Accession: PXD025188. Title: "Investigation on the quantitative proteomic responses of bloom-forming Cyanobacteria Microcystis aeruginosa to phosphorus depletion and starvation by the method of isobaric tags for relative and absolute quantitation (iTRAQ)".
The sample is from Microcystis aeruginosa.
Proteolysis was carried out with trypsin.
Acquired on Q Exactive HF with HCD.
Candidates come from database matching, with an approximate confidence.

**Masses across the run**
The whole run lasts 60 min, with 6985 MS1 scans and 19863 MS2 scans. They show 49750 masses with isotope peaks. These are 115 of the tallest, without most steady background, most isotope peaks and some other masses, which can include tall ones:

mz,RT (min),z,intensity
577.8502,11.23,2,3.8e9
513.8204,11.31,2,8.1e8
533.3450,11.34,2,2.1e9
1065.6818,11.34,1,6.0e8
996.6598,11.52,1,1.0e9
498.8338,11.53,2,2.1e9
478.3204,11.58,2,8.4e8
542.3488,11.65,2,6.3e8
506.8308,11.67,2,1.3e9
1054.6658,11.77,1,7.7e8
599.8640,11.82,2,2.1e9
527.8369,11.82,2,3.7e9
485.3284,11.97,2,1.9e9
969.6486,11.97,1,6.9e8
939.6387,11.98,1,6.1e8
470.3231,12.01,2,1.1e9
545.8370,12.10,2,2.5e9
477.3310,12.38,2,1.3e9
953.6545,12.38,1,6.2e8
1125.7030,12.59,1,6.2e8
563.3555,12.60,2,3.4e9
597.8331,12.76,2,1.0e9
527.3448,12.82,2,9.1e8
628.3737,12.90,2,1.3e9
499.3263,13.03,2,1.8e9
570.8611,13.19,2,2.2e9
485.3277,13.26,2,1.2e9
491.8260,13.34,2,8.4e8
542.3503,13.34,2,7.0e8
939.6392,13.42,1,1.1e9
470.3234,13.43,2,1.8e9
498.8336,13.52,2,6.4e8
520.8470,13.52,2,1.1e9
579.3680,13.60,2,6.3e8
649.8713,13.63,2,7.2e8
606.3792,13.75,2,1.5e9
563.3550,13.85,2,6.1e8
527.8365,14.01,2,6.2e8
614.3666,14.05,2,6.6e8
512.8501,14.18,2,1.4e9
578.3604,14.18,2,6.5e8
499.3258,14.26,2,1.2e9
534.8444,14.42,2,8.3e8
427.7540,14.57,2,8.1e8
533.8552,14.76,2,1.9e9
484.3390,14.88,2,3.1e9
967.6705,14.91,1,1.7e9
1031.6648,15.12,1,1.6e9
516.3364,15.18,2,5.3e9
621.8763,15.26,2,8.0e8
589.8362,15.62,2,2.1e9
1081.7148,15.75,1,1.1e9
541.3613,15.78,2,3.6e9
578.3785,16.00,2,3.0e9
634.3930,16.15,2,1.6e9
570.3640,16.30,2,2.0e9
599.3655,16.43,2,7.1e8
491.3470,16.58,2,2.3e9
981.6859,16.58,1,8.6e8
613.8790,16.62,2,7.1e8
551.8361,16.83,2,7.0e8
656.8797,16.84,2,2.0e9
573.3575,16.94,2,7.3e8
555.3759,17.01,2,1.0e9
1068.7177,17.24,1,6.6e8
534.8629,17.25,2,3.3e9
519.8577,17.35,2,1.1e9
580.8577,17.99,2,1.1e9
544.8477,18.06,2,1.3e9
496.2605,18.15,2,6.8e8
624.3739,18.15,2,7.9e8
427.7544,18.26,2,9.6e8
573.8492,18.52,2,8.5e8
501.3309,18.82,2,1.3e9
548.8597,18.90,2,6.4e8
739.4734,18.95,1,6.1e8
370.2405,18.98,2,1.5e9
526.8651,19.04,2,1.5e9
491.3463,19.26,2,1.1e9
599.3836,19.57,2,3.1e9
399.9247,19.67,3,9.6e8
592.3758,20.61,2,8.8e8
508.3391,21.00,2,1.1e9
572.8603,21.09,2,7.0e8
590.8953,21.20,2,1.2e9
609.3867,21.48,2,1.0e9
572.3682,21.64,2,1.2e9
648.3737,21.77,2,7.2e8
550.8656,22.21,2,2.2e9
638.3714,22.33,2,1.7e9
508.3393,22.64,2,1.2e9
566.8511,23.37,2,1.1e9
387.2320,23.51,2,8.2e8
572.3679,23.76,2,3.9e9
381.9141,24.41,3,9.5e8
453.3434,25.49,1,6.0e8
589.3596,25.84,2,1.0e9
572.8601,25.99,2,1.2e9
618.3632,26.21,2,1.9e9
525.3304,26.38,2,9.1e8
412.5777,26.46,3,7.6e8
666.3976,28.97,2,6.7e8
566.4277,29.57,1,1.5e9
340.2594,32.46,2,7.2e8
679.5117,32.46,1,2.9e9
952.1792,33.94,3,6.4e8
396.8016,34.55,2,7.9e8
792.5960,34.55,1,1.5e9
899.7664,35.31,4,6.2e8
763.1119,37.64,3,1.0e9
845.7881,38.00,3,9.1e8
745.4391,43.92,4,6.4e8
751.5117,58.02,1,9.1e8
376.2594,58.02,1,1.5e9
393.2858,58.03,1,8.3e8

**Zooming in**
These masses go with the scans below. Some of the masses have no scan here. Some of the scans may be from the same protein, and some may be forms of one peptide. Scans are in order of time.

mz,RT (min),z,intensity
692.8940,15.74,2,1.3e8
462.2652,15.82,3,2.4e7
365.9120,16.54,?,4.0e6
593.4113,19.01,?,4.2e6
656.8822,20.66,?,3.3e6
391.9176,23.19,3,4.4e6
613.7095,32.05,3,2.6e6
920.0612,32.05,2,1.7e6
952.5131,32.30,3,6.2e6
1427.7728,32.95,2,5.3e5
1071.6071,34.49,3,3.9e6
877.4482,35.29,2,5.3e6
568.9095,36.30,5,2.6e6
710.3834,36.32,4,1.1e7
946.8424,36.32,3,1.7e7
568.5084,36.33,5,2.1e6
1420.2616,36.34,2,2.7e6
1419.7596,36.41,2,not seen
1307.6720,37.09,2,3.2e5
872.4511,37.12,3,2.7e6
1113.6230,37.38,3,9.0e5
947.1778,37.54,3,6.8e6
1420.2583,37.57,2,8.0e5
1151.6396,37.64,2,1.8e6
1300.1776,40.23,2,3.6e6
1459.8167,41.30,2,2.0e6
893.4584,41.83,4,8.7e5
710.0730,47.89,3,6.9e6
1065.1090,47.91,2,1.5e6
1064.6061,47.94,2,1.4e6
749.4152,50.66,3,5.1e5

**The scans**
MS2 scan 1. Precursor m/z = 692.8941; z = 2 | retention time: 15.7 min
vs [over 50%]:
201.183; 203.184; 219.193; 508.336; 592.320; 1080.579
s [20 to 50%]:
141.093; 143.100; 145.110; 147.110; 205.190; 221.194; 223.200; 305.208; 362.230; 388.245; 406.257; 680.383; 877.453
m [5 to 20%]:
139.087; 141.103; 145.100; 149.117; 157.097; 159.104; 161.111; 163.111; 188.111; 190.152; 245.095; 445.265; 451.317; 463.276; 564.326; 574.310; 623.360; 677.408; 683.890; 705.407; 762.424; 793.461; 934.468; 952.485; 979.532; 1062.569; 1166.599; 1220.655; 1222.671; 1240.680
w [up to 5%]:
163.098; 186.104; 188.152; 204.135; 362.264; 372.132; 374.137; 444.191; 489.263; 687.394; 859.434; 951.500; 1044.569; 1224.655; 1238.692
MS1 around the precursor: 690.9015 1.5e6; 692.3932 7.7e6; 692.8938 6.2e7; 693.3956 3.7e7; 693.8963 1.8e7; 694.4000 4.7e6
Best candidate: [+304.2054]-TGEIGDGK[+304.2054] (confident)
Matched peaks:
y1	451.317
y2	508.336
y3	623.360
y4	680.383
y5	793.461
y7	979.532
b1	406.257
b2	463.276
b3	592.320
b4	705.407
b5	762.424
b6	877.453
b7	934.468
b2-H2O	445.265
b3-H2O	574.310
b4-H2O	687.394
b6-H2O	859.434
a3	564.326
a4	677.408
prec-H2O^2+	683.890
cleaved tag	305.208

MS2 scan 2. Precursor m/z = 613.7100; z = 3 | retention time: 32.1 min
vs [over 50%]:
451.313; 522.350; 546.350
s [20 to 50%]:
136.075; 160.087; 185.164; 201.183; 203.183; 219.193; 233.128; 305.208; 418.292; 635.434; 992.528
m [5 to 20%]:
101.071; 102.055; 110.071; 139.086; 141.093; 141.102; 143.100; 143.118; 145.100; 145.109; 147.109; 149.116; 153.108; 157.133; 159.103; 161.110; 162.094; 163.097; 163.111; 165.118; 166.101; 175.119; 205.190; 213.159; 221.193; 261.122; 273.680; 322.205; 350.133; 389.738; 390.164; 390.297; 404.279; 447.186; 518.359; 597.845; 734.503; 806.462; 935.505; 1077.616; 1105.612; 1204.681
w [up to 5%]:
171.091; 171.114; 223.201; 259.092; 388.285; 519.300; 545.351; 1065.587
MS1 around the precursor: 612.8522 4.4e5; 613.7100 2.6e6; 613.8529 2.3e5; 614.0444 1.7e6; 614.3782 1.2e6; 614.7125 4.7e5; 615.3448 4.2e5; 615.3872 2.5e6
Best candidate: [+304.2054]-IQPYEGIVIAK[+304.2054] (confident)
Matched peaks:
y1	451.313
y2	522.350
y3	635.434
y4	734.503
b1	418.292
b2	546.350
b4	806.462
b5	935.505
b6	992.528
b7	1105.612
b8	1204.681
a1	390.297
a2	518.359
a7	1077.616
internal IV-CO	185.164
internal IV	213.159
internal PY-CO	233.128
internal PY	261.122
internal YEG	350.133
internal PYE	390.164
internal PYEG	447.186
imm Q	101.071
imm E	102.055
imm Y	136.075
cleaved tag	305.208

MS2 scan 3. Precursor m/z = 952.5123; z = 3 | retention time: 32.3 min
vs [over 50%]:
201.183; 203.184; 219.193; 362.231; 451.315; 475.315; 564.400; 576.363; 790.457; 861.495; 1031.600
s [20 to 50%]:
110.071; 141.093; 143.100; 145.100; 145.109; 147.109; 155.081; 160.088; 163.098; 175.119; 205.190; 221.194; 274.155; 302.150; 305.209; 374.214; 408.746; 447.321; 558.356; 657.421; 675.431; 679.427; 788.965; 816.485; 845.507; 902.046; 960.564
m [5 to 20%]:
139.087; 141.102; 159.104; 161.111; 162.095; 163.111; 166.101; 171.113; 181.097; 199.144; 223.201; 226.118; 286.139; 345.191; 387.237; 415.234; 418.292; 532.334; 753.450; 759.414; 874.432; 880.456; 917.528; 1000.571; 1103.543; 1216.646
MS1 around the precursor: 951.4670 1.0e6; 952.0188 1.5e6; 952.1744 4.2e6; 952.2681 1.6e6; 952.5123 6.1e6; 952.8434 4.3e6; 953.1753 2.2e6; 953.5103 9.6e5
Best candidate: [+304.2054]-GITVN[+0.9840]AVAPGFIETDM[+15.9949]THDLK[+304.2054] via the M+1 peak (probable)
Matched peaks:
y1	451.315
y2	564.400
y3	679.427
y4	816.485
y4^2+	408.746
y5	917.528
b1	362.231
b2	475.315
b3	576.363
b4	675.431
b5	790.457
b6	861.495
b7	960.564
b8	1031.600
y6-CH4SO	1000.571
y8-CH4SO	1216.646
b3-H2O	558.356
b4-H2O	657.421
a2	447.321
internal PG	155.081
internal AV	171.113
internal APG	226.118
internal VN[+0.9840]A	286.139
internal PGF	302.150
internal PGFI	415.234
imm H	110.071
cleaved tag	305.209

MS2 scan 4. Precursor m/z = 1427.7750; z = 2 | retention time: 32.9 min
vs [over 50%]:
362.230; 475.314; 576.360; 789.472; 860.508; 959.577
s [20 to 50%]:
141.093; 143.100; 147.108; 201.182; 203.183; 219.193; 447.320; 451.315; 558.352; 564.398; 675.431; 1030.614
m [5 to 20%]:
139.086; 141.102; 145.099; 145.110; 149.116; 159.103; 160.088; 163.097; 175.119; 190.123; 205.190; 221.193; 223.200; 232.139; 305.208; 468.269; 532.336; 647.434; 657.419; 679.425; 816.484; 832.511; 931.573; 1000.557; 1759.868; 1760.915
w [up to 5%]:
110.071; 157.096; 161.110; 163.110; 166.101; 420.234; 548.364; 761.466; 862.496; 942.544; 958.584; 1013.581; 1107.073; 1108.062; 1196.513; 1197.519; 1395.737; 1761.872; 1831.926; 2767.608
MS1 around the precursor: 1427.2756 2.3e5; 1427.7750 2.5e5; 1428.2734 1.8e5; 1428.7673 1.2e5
Best candidate: [+304.2054]-GITVNAVAPGFIETDM[+15.9949]THDLK[+304.2054] via the M+1 peak (confident)
Matched peaks:
y1	451.315
y2	564.398
y3	679.425
y4	816.484
b1	362.230
b2	475.314
b3	576.360
b4	675.431
b5	789.472
b6	860.508
b7	959.577
b8	1030.614
b3-H2O	558.352
b4-H2O	657.419
b7-NH3	942.544
b8-NH3	1013.581
a2	447.320
a3	548.364
a4	647.434
a6	832.511
imm H	110.071
cleaved tag	305.208

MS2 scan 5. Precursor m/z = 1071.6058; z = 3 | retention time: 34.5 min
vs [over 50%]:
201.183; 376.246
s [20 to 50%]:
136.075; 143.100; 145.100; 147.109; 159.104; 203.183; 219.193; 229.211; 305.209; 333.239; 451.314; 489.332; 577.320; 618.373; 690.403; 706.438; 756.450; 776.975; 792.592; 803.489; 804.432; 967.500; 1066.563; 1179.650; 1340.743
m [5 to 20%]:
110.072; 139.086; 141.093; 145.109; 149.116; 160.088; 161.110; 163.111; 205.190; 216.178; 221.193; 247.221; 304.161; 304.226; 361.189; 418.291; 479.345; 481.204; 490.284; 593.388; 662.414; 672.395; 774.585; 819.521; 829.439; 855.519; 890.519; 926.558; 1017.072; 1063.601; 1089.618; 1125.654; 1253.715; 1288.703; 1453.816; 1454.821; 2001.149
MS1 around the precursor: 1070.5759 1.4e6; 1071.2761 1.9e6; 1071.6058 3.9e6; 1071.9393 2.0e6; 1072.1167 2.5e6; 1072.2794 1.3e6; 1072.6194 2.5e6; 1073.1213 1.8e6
Best candidate: [+304.2054]-ALEGEYVLPGPGGDPIRNPGVLPTGK[+304.2054] via the M+1 peak (probable)
Matched peaks:
y1	451.314
y4	706.438
y5	819.521
y12^2+	776.975
y18^2+	1017.072
b1	376.246
b2	489.332
b3	618.373
b5	804.432
b6	967.500
b7	1066.563
b8	1179.650
y23-H2O^2+	1288.703
internal PGPGGD	481.204
imm Y	136.075
cleaved tag	305.209

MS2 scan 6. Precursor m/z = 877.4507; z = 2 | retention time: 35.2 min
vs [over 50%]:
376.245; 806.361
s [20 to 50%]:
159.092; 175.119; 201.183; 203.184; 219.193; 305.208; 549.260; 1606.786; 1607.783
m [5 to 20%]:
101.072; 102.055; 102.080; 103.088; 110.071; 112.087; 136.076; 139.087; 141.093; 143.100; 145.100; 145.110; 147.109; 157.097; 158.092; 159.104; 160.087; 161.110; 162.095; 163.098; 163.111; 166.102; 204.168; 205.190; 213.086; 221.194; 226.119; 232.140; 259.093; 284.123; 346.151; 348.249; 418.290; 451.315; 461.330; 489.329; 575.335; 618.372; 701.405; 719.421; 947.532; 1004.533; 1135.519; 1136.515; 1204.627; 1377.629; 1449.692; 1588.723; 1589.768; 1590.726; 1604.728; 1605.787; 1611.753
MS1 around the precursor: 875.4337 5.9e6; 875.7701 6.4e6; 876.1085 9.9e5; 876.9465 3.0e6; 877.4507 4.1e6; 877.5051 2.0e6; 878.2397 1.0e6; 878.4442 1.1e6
Best candidate: [+304.2054]-AIETLDGAEWMGR via the M+1 peak (confident)
Matched peaks:
y1	175.119
y2	232.140
y4	549.260
y7	806.361
y10	1135.519
y12	1377.629
b1	376.245
b2	489.329
b3	618.372
b4	719.421
b6	947.532
b9	1204.627
y1-NH3	158.092
y3-NH3	346.151
b4-H2O	701.405
a1	348.249
a2	461.330
imm E	102.055
imm R-NH3	112.087
imm W	159.092
y10 M+1	1136.515

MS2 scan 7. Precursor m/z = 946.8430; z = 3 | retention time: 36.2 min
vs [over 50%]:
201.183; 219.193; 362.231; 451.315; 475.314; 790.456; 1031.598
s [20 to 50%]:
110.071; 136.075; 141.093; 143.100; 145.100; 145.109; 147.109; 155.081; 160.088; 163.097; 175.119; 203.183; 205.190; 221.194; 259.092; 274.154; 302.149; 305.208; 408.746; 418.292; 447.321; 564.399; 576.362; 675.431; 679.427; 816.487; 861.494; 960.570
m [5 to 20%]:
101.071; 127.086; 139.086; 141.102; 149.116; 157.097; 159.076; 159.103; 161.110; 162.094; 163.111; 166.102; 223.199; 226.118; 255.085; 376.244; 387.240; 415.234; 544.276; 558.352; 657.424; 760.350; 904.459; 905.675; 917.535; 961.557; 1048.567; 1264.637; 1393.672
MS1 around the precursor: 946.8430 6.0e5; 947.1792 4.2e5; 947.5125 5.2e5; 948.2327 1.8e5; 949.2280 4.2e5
Best candidate: [+304.2054]-GITVN[+0.9840]AVAPGFIETDMTHDLK[+304.2054] (confident)
Matched peaks:
y1	451.315
y2	564.399
y3	679.427
y4	816.487
y4^2+	408.746
y5	917.535
y6	1048.567
y8	1264.637
y9	1393.672
y13^2+	904.459
b1	362.231
b2	475.314
b3	576.362
b4	675.431
b5	790.456
b6	861.494
b7	960.570
b8	1031.598
b3-H2O	558.352
b4-H2O	657.424
a2	447.321
internal PG-CO	127.086
internal PG	155.081
internal APG	226.118
internal PGF	302.149
internal PGFI	415.234
internal PGFIE	544.276
imm H	110.071

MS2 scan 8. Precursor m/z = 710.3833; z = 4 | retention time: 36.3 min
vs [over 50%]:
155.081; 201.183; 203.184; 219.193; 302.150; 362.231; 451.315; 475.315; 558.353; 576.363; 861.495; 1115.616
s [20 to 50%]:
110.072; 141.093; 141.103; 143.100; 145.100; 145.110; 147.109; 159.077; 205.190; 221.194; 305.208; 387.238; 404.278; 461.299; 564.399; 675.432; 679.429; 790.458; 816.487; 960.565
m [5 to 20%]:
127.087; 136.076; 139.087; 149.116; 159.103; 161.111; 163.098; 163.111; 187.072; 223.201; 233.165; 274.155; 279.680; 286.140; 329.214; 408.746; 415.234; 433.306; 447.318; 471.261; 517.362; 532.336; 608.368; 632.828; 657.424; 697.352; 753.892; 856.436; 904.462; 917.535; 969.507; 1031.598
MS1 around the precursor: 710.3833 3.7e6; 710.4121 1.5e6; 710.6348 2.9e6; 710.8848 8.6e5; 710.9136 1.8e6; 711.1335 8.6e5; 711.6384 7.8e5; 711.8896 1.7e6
The same neutral mass as scan 7, at another charge and at about the same time. Recurring here: scan 7's b8, y1, y2, y3, y4, y4^2+, y5 and y13^2+.
Best candidate: [+304.2054]-GITVN[+0.9840]AVAPGFIETDMTHDLK[+304.2054] (confident)
Matched peaks:
y1	451.315
y2	564.399
y3	679.429
y4	816.487
y4^2+	408.746
y5	917.535
y8^2+	632.828
y9^2+	697.352
y10^2+	753.892
y13^2+	904.462
b1	362.231
b2	475.315
b3	576.363
b4	675.432
b5	790.458
b6	861.495
b7	960.565
b8	1031.598
y1-H2O	433.306
b3-H2O	558.353
b4-H2O	657.424
a2	447.318
internal PG-CO	127.087
internal PG	155.081
internal N[+0.9840]A-CO	159.077
internal N[+0.9840]A	187.072
internal VN[+0.9840]A	286.140
internal PGF	302.150
internal PGFI	415.234
imm H	110.072

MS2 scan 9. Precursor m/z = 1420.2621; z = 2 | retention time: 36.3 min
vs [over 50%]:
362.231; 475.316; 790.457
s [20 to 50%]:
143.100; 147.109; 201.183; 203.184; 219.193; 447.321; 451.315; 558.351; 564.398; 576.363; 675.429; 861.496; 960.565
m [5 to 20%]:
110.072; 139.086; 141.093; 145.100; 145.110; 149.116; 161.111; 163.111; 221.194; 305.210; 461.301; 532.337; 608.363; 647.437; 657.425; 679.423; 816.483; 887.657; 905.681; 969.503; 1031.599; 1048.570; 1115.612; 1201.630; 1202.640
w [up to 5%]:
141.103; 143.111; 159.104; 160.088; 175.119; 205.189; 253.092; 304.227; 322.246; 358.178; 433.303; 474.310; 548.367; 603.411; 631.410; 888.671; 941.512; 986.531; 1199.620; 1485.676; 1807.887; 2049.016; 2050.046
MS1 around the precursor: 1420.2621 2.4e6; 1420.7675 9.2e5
Best candidate: [+304.2054]-GITVN[+0.9840]AVAPGFIETDMTHDLK[+304.2054] via the M+1 peak (probable)
Matched peaks:
y1	451.315
y2	564.398
y3	679.423
y4	816.483
y6	1048.570
b1	362.231
b2	475.316
b3	576.363
b4	675.429
b5	790.457
b6	861.496
b7	960.565
b8	1031.599
y1-H2O	433.303
b3-H2O	558.351
b4-H2O	657.425
a2	447.321
a3	548.367
a4	647.437
internal HD	253.092
imm H	110.072
cleaved tag	305.210

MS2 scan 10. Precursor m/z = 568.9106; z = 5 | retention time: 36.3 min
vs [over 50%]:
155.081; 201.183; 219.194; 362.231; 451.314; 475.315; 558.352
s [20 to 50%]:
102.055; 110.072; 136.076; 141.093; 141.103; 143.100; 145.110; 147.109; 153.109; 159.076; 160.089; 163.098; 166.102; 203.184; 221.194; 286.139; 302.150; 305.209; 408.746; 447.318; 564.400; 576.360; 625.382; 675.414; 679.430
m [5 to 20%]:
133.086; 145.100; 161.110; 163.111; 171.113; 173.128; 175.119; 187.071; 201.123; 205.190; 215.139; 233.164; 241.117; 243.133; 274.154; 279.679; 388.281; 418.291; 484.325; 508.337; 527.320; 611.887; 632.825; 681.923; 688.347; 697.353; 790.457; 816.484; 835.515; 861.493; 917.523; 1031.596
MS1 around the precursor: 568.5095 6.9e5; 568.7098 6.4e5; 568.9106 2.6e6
Best candidate: [+304.2054]-GITVN[+0.9840]AVAPGFIETDMTHDLK[+304.2054] via the M+2 peak (probable)
Matched peaks:
y1	451.314
y2	564.400
y3	679.430
y4	816.484
y4^2+	408.746
y5	917.523
y8^2+	632.825
y9^2+	697.353
b1	362.231
b2	475.315
b3	576.360
b5	790.457
b6	861.493
b8	1031.596
y9-H2O^2+	688.347
b3-H2O	558.352
a2	447.318
internal VN[+0.9840]A	286.139
internal PGF	302.150
imm E	102.055
imm H	110.072
cleaved tag	305.209

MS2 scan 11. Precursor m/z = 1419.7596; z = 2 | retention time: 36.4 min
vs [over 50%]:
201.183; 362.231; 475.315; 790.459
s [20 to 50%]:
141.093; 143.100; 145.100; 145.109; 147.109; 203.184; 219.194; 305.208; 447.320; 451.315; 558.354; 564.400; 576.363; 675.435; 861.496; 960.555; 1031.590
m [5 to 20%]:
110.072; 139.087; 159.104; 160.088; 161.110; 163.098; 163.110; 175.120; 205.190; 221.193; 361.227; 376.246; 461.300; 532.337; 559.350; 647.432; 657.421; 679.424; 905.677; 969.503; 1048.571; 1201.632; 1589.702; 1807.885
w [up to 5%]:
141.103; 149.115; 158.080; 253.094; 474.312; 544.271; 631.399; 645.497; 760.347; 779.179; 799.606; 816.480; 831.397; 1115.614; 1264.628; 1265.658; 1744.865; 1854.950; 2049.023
The same neutral mass as scan 8, at another charge and at about the same time. The peaks in common include that scan's b5, b6, b7, b8, y1, y2, y3 and y4.
Best candidate: [+304.2054]-GITVN[+0.9840]AVAPGFIETDMTHDLK[+304.2054] (confident)
Matched peaks:
y1	451.315
y2	564.400
y3	679.424
y4	816.480
y6	1048.571
y8	1264.628
y13	1807.885
y16	2049.023
b1	362.231
b2	475.315
b3	576.363
b4	675.435
b5	790.459
b6	861.496
b7	960.555
b8	1031.590
b3-H2O	558.354
b4-H2O	657.421
a2	447.320
a4	647.432
internal PGFIE	544.271
imm H	110.072
cleaved tag	305.208

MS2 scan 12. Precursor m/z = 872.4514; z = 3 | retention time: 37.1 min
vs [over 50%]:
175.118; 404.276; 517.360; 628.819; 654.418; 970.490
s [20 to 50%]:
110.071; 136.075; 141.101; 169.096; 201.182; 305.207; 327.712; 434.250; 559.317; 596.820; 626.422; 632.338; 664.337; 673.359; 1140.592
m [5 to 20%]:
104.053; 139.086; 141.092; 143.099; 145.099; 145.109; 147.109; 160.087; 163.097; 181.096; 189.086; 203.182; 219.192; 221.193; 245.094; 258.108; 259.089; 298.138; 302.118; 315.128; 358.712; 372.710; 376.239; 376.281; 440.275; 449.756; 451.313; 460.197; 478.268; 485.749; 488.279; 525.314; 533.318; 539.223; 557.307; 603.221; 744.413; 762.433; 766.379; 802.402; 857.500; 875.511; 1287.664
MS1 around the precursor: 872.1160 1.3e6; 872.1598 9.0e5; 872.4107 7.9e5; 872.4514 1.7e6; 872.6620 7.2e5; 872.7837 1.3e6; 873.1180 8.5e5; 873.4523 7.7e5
Best candidate: [+304.2054]-VLHPM[+15.9949]GWDAFGLPAENAAIER via the M+1 peak (confident)
Matched peaks:
y1	175.118
y4	488.279
y5	559.317
y6	673.359
y7	802.402
y9	970.490
y9^2+	485.749
y11	1140.592
y12	1287.664
b1	404.276
b2	517.360
b3	654.418
b3^2+	327.712
b4^2+	376.239
b5^2+	449.756
b6^2+	478.268
b8^2+	628.819
b9^2+	664.337
b11^2+	766.379
a1	376.281
a3	626.422
internal PA-CO	141.101
internal PA	169.096
internal PM[+15.9949]	245.094
internal PAE	298.138
internal AEN	315.128
internal PM[+15.9949]GWD	603.221
imm M	104.053
imm H	110.071

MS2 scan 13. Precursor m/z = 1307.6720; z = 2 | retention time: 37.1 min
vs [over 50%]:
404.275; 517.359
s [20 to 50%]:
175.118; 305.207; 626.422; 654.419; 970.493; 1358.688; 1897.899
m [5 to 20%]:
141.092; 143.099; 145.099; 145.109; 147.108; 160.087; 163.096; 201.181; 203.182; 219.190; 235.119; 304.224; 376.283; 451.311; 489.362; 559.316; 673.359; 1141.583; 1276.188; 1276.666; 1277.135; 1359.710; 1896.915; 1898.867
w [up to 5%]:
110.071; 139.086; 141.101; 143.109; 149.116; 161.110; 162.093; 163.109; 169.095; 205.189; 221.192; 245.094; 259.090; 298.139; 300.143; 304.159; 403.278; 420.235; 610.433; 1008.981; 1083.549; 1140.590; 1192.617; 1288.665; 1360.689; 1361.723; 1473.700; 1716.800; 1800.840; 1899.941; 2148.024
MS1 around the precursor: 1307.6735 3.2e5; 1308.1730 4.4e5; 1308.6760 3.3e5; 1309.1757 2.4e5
Best candidate: [+304.2054]-VLHPM[+15.9949]GWDAFGLPAENAAIER (confident)
Matched peaks:
y1	175.118
y2	304.159
y5	559.316
y6	673.359
y9	970.493
y11	1140.590
y13	1358.688
y14	1473.700
y16	1716.800
b1	404.275
b2	517.359
b3	654.419
b7	1141.583
y18-CH4SO	1896.915
a1	376.283
a2	489.362
a3	626.422
internal PA-CO	141.101
internal PA	169.095
internal HP	235.119
internal PM[+15.9949]	245.094
internal PAE	298.139
imm H	110.071

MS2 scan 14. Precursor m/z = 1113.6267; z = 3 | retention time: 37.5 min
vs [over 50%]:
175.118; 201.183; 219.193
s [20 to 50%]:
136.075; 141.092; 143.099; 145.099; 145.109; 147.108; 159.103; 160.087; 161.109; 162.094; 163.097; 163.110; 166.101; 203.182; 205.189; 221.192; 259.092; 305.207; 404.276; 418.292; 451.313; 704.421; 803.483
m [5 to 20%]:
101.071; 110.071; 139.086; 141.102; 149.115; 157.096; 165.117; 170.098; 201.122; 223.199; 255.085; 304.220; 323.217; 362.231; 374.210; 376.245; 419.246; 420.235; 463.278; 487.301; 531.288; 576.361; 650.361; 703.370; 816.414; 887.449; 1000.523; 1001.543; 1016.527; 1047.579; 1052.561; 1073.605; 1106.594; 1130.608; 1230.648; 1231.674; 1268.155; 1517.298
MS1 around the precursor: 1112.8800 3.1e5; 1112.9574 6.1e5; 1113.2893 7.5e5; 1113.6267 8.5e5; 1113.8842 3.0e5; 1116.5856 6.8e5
Best candidate: [+304.2054]-GTIQVPASADK[+304.2054]STLETLALESEIAQR via the M+2 peak (probable)
Matched peaks:
y1	175.118
y3	374.210
y4	487.301
y6	703.370
y9	1016.527
y11	1230.648
b1	362.231
b2	463.278
b3	576.361
b4	704.421
b5	803.483
imm Q	101.071

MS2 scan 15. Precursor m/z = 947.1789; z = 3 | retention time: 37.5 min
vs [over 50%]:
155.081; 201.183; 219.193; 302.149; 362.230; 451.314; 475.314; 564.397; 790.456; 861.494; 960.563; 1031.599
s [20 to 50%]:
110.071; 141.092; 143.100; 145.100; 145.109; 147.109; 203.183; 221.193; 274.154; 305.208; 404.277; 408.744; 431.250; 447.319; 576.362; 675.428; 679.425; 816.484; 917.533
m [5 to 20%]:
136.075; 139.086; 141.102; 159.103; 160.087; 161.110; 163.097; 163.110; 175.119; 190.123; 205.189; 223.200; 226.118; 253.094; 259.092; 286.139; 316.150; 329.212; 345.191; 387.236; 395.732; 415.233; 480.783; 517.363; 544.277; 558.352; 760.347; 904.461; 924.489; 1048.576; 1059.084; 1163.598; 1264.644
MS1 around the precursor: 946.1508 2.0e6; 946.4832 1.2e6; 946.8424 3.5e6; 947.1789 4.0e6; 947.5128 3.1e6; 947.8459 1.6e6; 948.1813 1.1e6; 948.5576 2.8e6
Best candidate: [+304.2054]-GITVN[+0.9840]AVAPGFIETDMTHDLK[+304.2054] via the M+1 peak (probable)
Matched peaks:
y1	451.314
y2	564.397
y3	679.425
y4	816.484
y4^2+	408.744
y5	917.533
y6	1048.576
y7	1163.598
y8	1264.644
y13^2+	904.461
b1	362.230
b2	475.314
b3	576.362
b4	675.428
b5	790.456
b6	861.494
b7	960.563
b8	1031.599
b3-H2O	558.352
a2	447.319
internal PG	155.081
internal APG	226.118
internal HD	253.094
internal VN[+0.9840]A	286.139
internal PGF	302.149
internal TVN[+0.9840]	316.150
internal PGFI	415.233
internal PGFIE	544.277
imm H	110.071
cleaved tag	305.208

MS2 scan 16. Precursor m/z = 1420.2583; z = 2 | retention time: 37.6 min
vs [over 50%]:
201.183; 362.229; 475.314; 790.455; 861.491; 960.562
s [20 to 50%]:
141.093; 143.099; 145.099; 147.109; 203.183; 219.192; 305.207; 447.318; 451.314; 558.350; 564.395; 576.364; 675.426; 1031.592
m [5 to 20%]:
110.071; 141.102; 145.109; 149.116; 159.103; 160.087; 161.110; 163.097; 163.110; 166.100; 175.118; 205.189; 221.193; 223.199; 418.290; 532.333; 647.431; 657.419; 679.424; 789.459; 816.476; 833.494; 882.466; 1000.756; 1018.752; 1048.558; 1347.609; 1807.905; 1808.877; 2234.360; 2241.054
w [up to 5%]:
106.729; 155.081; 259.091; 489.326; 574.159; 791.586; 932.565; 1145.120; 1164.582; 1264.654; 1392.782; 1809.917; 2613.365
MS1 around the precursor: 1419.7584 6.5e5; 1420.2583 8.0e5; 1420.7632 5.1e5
Best candidate: [+304.2054]-GITVN[+0.9840]AVAPGFIETDMTHDLK[+304.2054] via the M+1 peak (probable)
Matched peaks:
y1	451.314
y2	564.395
y3	679.424
y4	816.476
y6	1048.558
y8	1264.654
y13	1807.905
b1	362.229
b2	475.314
b3	576.364
b4	675.426
b5	790.455
b6	861.491
b7	960.562
b8	1031.592
b3-H2O	558.350
b4-H2O	657.419
a2	447.318
a4	647.431
a6	833.494
a7	932.565
internal PG	155.081
imm H	110.071
cleaved tag	305.207

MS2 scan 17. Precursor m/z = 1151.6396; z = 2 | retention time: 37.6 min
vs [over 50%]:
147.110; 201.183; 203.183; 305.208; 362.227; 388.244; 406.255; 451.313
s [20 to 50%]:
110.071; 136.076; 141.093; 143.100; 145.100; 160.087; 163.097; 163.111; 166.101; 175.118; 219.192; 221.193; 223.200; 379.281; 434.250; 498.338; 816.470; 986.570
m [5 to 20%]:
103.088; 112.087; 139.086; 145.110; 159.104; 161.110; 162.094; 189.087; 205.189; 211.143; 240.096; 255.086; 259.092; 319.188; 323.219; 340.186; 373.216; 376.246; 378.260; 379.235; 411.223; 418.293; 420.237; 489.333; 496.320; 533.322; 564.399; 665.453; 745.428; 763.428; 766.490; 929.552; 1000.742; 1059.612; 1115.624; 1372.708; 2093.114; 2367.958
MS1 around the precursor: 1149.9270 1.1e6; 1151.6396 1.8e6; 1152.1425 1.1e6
Best candidate: [+304.2054]-TPLEAIEQEGYTTLK[+304.2054] via the M+1 peak (confident)
Matched peaks:
y1	451.313
y2	564.399
y3	665.453
y4	766.490
y6	986.570
y7	1115.624
b1	406.255
b4	745.428
b5	816.470
b6	929.552
b10	1372.708
a1	378.260
internal PLEA	411.223
imm Y	136.076
cleaved tag	305.208

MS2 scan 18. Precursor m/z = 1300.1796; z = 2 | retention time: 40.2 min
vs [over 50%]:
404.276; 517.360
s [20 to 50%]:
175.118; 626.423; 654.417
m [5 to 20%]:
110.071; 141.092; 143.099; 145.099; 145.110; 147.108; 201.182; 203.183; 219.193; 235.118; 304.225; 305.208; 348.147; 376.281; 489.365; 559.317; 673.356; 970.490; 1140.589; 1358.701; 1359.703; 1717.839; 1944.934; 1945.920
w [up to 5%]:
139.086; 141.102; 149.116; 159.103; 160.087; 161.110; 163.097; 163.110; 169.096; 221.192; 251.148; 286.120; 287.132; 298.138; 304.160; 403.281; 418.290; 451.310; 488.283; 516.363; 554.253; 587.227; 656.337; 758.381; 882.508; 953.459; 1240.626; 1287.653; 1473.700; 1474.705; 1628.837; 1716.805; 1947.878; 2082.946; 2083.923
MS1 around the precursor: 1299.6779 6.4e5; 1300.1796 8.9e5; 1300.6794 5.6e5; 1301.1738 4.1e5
Best candidate: [+304.2054]-VLHPMGWDAFGLPAENAAIER via the M+1 peak (confident)
Matched peaks:
y1	175.118
y2	304.160
y4	488.283
y5	559.317
y6	673.356
y9	970.490
y11	1140.589
y12	1287.653
y13	1358.701
y14	1473.700
y16	1716.805
y18	1944.934
b1	404.276
b2	517.360
b3	654.417
b5	882.508
b8	1240.626
b11^2+	758.381
b12	1628.837
y2-NH3	287.132
y6-NH3	656.337
y9-NH3	953.459
a1	376.281
a2	489.365
a3	626.423
internal PA-CO	141.102
internal PA	169.096
internal HP	235.118
internal LH	251.148
internal PMG	286.120
internal PAE	298.138
internal PAENAA	554.253
internal PMGWD	587.227
imm H	110.071
cleaved tag	305.208
y13 M+1	1359.703
y14 M+1	1474.705

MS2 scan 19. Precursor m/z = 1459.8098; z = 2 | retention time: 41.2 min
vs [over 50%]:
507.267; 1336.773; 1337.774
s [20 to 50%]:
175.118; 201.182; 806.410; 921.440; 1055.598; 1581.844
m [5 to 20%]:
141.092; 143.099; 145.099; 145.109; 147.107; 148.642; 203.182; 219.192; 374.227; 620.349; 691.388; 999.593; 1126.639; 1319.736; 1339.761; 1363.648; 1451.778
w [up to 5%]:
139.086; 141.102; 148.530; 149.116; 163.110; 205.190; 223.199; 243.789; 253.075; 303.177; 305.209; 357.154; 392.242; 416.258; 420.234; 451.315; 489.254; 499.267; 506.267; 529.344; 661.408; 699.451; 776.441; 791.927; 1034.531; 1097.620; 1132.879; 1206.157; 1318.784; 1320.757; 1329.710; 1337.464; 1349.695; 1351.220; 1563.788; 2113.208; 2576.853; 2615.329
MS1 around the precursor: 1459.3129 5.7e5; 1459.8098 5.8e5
Best candidate: [+304.2054]-SDIADDLK[+304.2054]DPLAPC[+57.0215]VGLILQR via the M+1 peak (probable)
Matched peaks:
y1	175.118
y2	303.177
y3	416.258
y4	529.344
y6	699.451
y9	1055.598
y10	1126.639
y12	1336.773
y13	1451.778
y19^2+	1206.157
b1	392.242
b2	507.267
b3	620.349
b4	691.388
b5	806.410
b6	921.440
b7	1034.531
b9	1581.844
y12-NH3	1319.736
b2-H2O	489.254
internal PC[+57.0215]V	357.154
internal DDLK[+304.2054]	776.441
cleaved tag	305.209
y12 M+1	1337.774

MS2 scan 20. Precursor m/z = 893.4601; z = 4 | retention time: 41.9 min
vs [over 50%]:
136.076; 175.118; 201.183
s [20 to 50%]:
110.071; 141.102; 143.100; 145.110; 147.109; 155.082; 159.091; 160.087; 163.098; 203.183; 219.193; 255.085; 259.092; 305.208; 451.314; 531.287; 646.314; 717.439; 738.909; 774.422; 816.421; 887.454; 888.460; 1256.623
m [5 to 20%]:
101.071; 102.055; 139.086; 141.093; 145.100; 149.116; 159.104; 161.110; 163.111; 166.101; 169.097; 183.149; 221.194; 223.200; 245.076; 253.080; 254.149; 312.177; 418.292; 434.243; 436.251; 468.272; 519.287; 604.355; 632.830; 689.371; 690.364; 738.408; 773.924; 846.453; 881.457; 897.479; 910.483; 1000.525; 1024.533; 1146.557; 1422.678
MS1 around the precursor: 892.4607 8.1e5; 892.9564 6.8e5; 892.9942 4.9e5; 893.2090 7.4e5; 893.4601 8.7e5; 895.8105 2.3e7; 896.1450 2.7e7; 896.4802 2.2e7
Best candidate: [+304.2054]-VDSELDSTLLEQDQASEIIDPGSNK[+304.2054]TR via the M+2 peak (unlikely) or [+304.2054]-VDSELDSTLLEQ[+0.9840]DQASEIIDPGSNK[+304.2054]TR via the M+1 peak (unlikely) or [+304.2054]-VDSELDSTLLEQDQ[+0.9840]ASEIIDPGSNK[+304.2054]TR via the M+1 peak (unlikely) or [+304.2054]-HQLDRNDTAFERFWPTGPMGILPLQGNR (unlikely)
Matched peaks (best match):
y1	175.118
y13^2+	846.453
y14^2+	910.483
prec-H2O^4+	888.460
imm Q	101.071
imm E	102.055

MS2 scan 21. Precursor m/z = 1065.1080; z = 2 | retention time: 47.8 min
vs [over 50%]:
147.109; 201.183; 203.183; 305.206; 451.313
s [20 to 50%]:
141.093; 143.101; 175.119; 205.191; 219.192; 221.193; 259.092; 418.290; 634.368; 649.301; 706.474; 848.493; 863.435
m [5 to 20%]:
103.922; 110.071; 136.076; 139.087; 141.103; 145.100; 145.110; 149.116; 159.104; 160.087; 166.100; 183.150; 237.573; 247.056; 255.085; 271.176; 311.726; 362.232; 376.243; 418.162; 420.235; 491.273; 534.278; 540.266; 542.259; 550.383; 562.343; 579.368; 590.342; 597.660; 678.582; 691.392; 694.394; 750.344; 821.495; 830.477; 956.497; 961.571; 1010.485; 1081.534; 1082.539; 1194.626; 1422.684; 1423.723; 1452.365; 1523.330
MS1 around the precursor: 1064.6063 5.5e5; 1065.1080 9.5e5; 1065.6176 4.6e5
Best candidate: [+304.2054]-GGDDTLFALIDGVVK[+304.2054] via the M+1 peak (confident)
Matched peaks:
y1	451.313
y2	550.383
y4	706.474
y5	821.495
b1	362.232
b3	534.278
b4	649.301
b5	750.344
b6	863.435
b7	1010.485
b8	1081.534
b9	1194.626
b8 M+1	1082.539

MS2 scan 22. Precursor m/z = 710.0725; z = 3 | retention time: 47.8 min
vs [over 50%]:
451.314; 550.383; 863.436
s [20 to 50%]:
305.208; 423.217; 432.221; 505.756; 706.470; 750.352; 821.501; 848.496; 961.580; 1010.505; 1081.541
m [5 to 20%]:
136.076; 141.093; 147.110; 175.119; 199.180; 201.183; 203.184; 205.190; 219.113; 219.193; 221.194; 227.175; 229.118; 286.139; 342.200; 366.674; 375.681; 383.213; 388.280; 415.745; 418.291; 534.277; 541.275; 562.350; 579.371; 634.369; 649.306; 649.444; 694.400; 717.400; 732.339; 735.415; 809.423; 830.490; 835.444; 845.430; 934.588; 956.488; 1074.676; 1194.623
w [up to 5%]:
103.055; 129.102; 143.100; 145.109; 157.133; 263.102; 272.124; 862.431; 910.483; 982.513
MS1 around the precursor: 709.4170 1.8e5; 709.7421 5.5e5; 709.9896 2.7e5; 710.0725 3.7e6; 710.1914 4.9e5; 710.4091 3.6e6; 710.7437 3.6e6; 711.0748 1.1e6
Best candidate: [+304.2054]-GGDDTLFALIDGVVK[+304.2054] (confident)
Matched peaks:
y1	451.314
y2	550.383
y3	649.444
y4	706.470
y5	821.501
y6	934.588
b3	534.277
b4	649.306
b5	750.352
b6	863.436
b7	1010.505
b8	1081.541
b9	1194.623
b5-H2O	732.339
b6-H2O	845.430
a6	835.444
a7	982.513
internal LI-CO	199.180
internal FA	219.113
internal LI	227.175
internal ID	229.118
internal DGV	272.124
internal IDG	286.139
internal LID	342.200

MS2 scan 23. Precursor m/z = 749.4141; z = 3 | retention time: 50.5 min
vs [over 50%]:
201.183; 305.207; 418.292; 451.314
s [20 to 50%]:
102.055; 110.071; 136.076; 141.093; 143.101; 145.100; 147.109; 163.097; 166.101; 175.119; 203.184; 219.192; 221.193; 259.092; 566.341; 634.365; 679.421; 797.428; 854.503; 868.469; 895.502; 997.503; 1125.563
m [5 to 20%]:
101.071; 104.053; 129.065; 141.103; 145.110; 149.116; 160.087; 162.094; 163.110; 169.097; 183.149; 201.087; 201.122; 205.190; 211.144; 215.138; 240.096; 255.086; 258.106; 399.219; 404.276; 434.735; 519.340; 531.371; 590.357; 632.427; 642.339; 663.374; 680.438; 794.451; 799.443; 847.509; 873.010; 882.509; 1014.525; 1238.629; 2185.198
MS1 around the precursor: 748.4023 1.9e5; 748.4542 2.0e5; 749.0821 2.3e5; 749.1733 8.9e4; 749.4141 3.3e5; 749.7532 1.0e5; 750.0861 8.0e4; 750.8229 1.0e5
Best candidate: [+304.2054]-ITDYAEQLLTDLDK[+304.2054] (confident)
Matched peaks:
y1	451.314
y2	566.341
y3	679.421
y4	794.451
y5	895.502
b1	418.292
b2	519.340
b3	634.365
b4	797.428
b5	868.469
b6	997.503
b7	1125.563
imm Q	101.071
imm E	102.055
imm Y	136.076
cleaved tag	305.207

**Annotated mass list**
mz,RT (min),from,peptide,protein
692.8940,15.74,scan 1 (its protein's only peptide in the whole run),[+304.2054]-TGEIGDGK[+304.2054],glnB (rests on one peptide)
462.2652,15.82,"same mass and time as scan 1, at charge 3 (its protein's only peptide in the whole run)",[+304.2054]-TGEIGDGK[+304.2054],glnB (rests on one peptide)
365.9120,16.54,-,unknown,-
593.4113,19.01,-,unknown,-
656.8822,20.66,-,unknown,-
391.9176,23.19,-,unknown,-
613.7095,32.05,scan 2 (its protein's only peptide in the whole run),[+304.2054]-IQPYEGIVIAK[+304.2054],rplS (rests on one peptide)
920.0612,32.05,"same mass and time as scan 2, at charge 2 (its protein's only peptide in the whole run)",[+304.2054]-IQPYEGIVIAK[+304.2054],rplS (rests on one peptide)
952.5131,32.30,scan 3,[+304.2054]-GITVN[+0.9840]AVAPGFIETDM[+15.9949]THDLK[+304.2054] via the M+1 peak,3-oxoacyl-[acyl-carrier-protein] reductase (B0JMC7)
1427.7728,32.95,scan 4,[+304.2054]-GITVNAVAPGFIETDM[+15.9949]THDLK[+304.2054] via the M+1 peak,3-oxoacyl-[acyl-carrier-protein] reductase (B0JMC7)
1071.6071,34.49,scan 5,[+304.2054]-ALEGEYVLPGPGGDPIRNPGVLPTGK[+304.2054] via the M+1 peak,chlH
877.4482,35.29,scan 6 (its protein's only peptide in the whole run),[+304.2054]-AIETLDGAEWMGR via the M+1 peak,RNA-binding region protein (B0JUG1) (rests on one peptide)
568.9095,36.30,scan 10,[+304.2054]-GITVN[+0.9840]AVAPGFIETDMTHDLK[+304.2054] via the M+2 peak,3-oxoacyl-[acyl-carrier-protein] reductase (B0JMC7)
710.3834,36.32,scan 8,[+304.2054]-GITVN[+0.9840]AVAPGFIETDMTHDLK[+304.2054],3-oxoacyl-[acyl-carrier-protein] reductase (B0JMC7)
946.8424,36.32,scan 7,[+304.2054]-GITVN[+0.9840]AVAPGFIETDMTHDLK[+304.2054],3-oxoacyl-[acyl-carrier-protein] reductase (B0JMC7)
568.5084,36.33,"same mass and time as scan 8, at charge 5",[+304.2054]-GITVN[+0.9840]AVAPGFIETDMTHDLK[+304.2054],3-oxoacyl-[acyl-carrier-protein] reductase (B0JMC7)
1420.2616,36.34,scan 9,[+304.2054]-GITVN[+0.9840]AVAPGFIETDMTHDLK[+304.2054] via the M+1 peak,3-oxoacyl-[acyl-carrier-protein] reductase (B0JMC7)
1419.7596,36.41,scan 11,[+304.2054]-GITVN[+0.9840]AVAPGFIETDMTHDLK[+304.2054],3-oxoacyl-[acyl-carrier-protein] reductase (B0JMC7)
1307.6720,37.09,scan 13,[+304.2054]-VLHPM[+15.9949]GWDAFGLPAENAAIER,leuS
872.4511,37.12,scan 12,[+304.2054]-VLHPM[+15.9949]GWDAFGLPAENAAIER via the M+1 peak,leuS
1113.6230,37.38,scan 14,[+304.2054]-GTIQVPASADK[+304.2054]STLETLALESEIAQR via the M+2 peak,leuS
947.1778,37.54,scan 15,[+304.2054]-GITVN[+0.9840]AVAPGFIETDMTHDLK[+304.2054] via the M+1 peak,3-oxoacyl-[acyl-carrier-protein] reductase (B0JMC7)
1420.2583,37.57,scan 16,[+304.2054]-GITVN[+0.9840]AVAPGFIETDMTHDLK[+304.2054] via the M+1 peak,3-oxoacyl-[acyl-carrier-protein] reductase (B0JMC7)
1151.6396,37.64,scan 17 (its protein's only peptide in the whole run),[+304.2054]-TPLEAIEQEGYTTLK[+304.2054] via the M+1 peak,htpG (rests on one peptide)
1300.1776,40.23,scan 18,[+304.2054]-VLHPMGWDAFGLPAENAAIER via the M+1 peak,leuS
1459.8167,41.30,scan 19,[+304.2054]-SDIADDLK[+304.2054]DPLAPC[+57.0215]VGLILQR via the M+1 peak,chlH
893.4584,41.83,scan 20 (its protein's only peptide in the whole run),[+304.2054]-VDSELDSTLLEQDQASEIIDPGSNK[+304.2054]TR via the M+2 peak (only a guess),"htpG, if the peptide is right (rests on one peptide)"
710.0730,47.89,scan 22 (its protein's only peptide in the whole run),[+304.2054]-GGDDTLFALIDGVVK[+304.2054],rpmA (rests on one peptide)
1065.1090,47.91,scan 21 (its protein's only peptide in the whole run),[+304.2054]-GGDDTLFALIDGVVK[+304.2054] via the M+1 peak,rpmA (rests on one peptide)
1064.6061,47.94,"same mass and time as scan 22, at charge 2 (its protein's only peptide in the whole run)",[+304.2054]-GGDDTLFALIDGVVK[+304.2054],rpmA (rests on one peptide)
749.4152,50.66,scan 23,[+304.2054]-ITDYAEQLLTDLDK[+304.2054],leuS

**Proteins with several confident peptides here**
- Scans 5 and 19: 2 peptides of magnesium chelatase (chlH, B0JSZ7). These scans cover residues 256-276 and 910-935 of its 1328 residues.
- Scans 12, 13, 14, 18 and 23: 3 peptides of Leucine--tRNA ligase (leuS, B0JTS8). These scans cover residues 71-91, 194-207 and 802-827 of its 850 residues.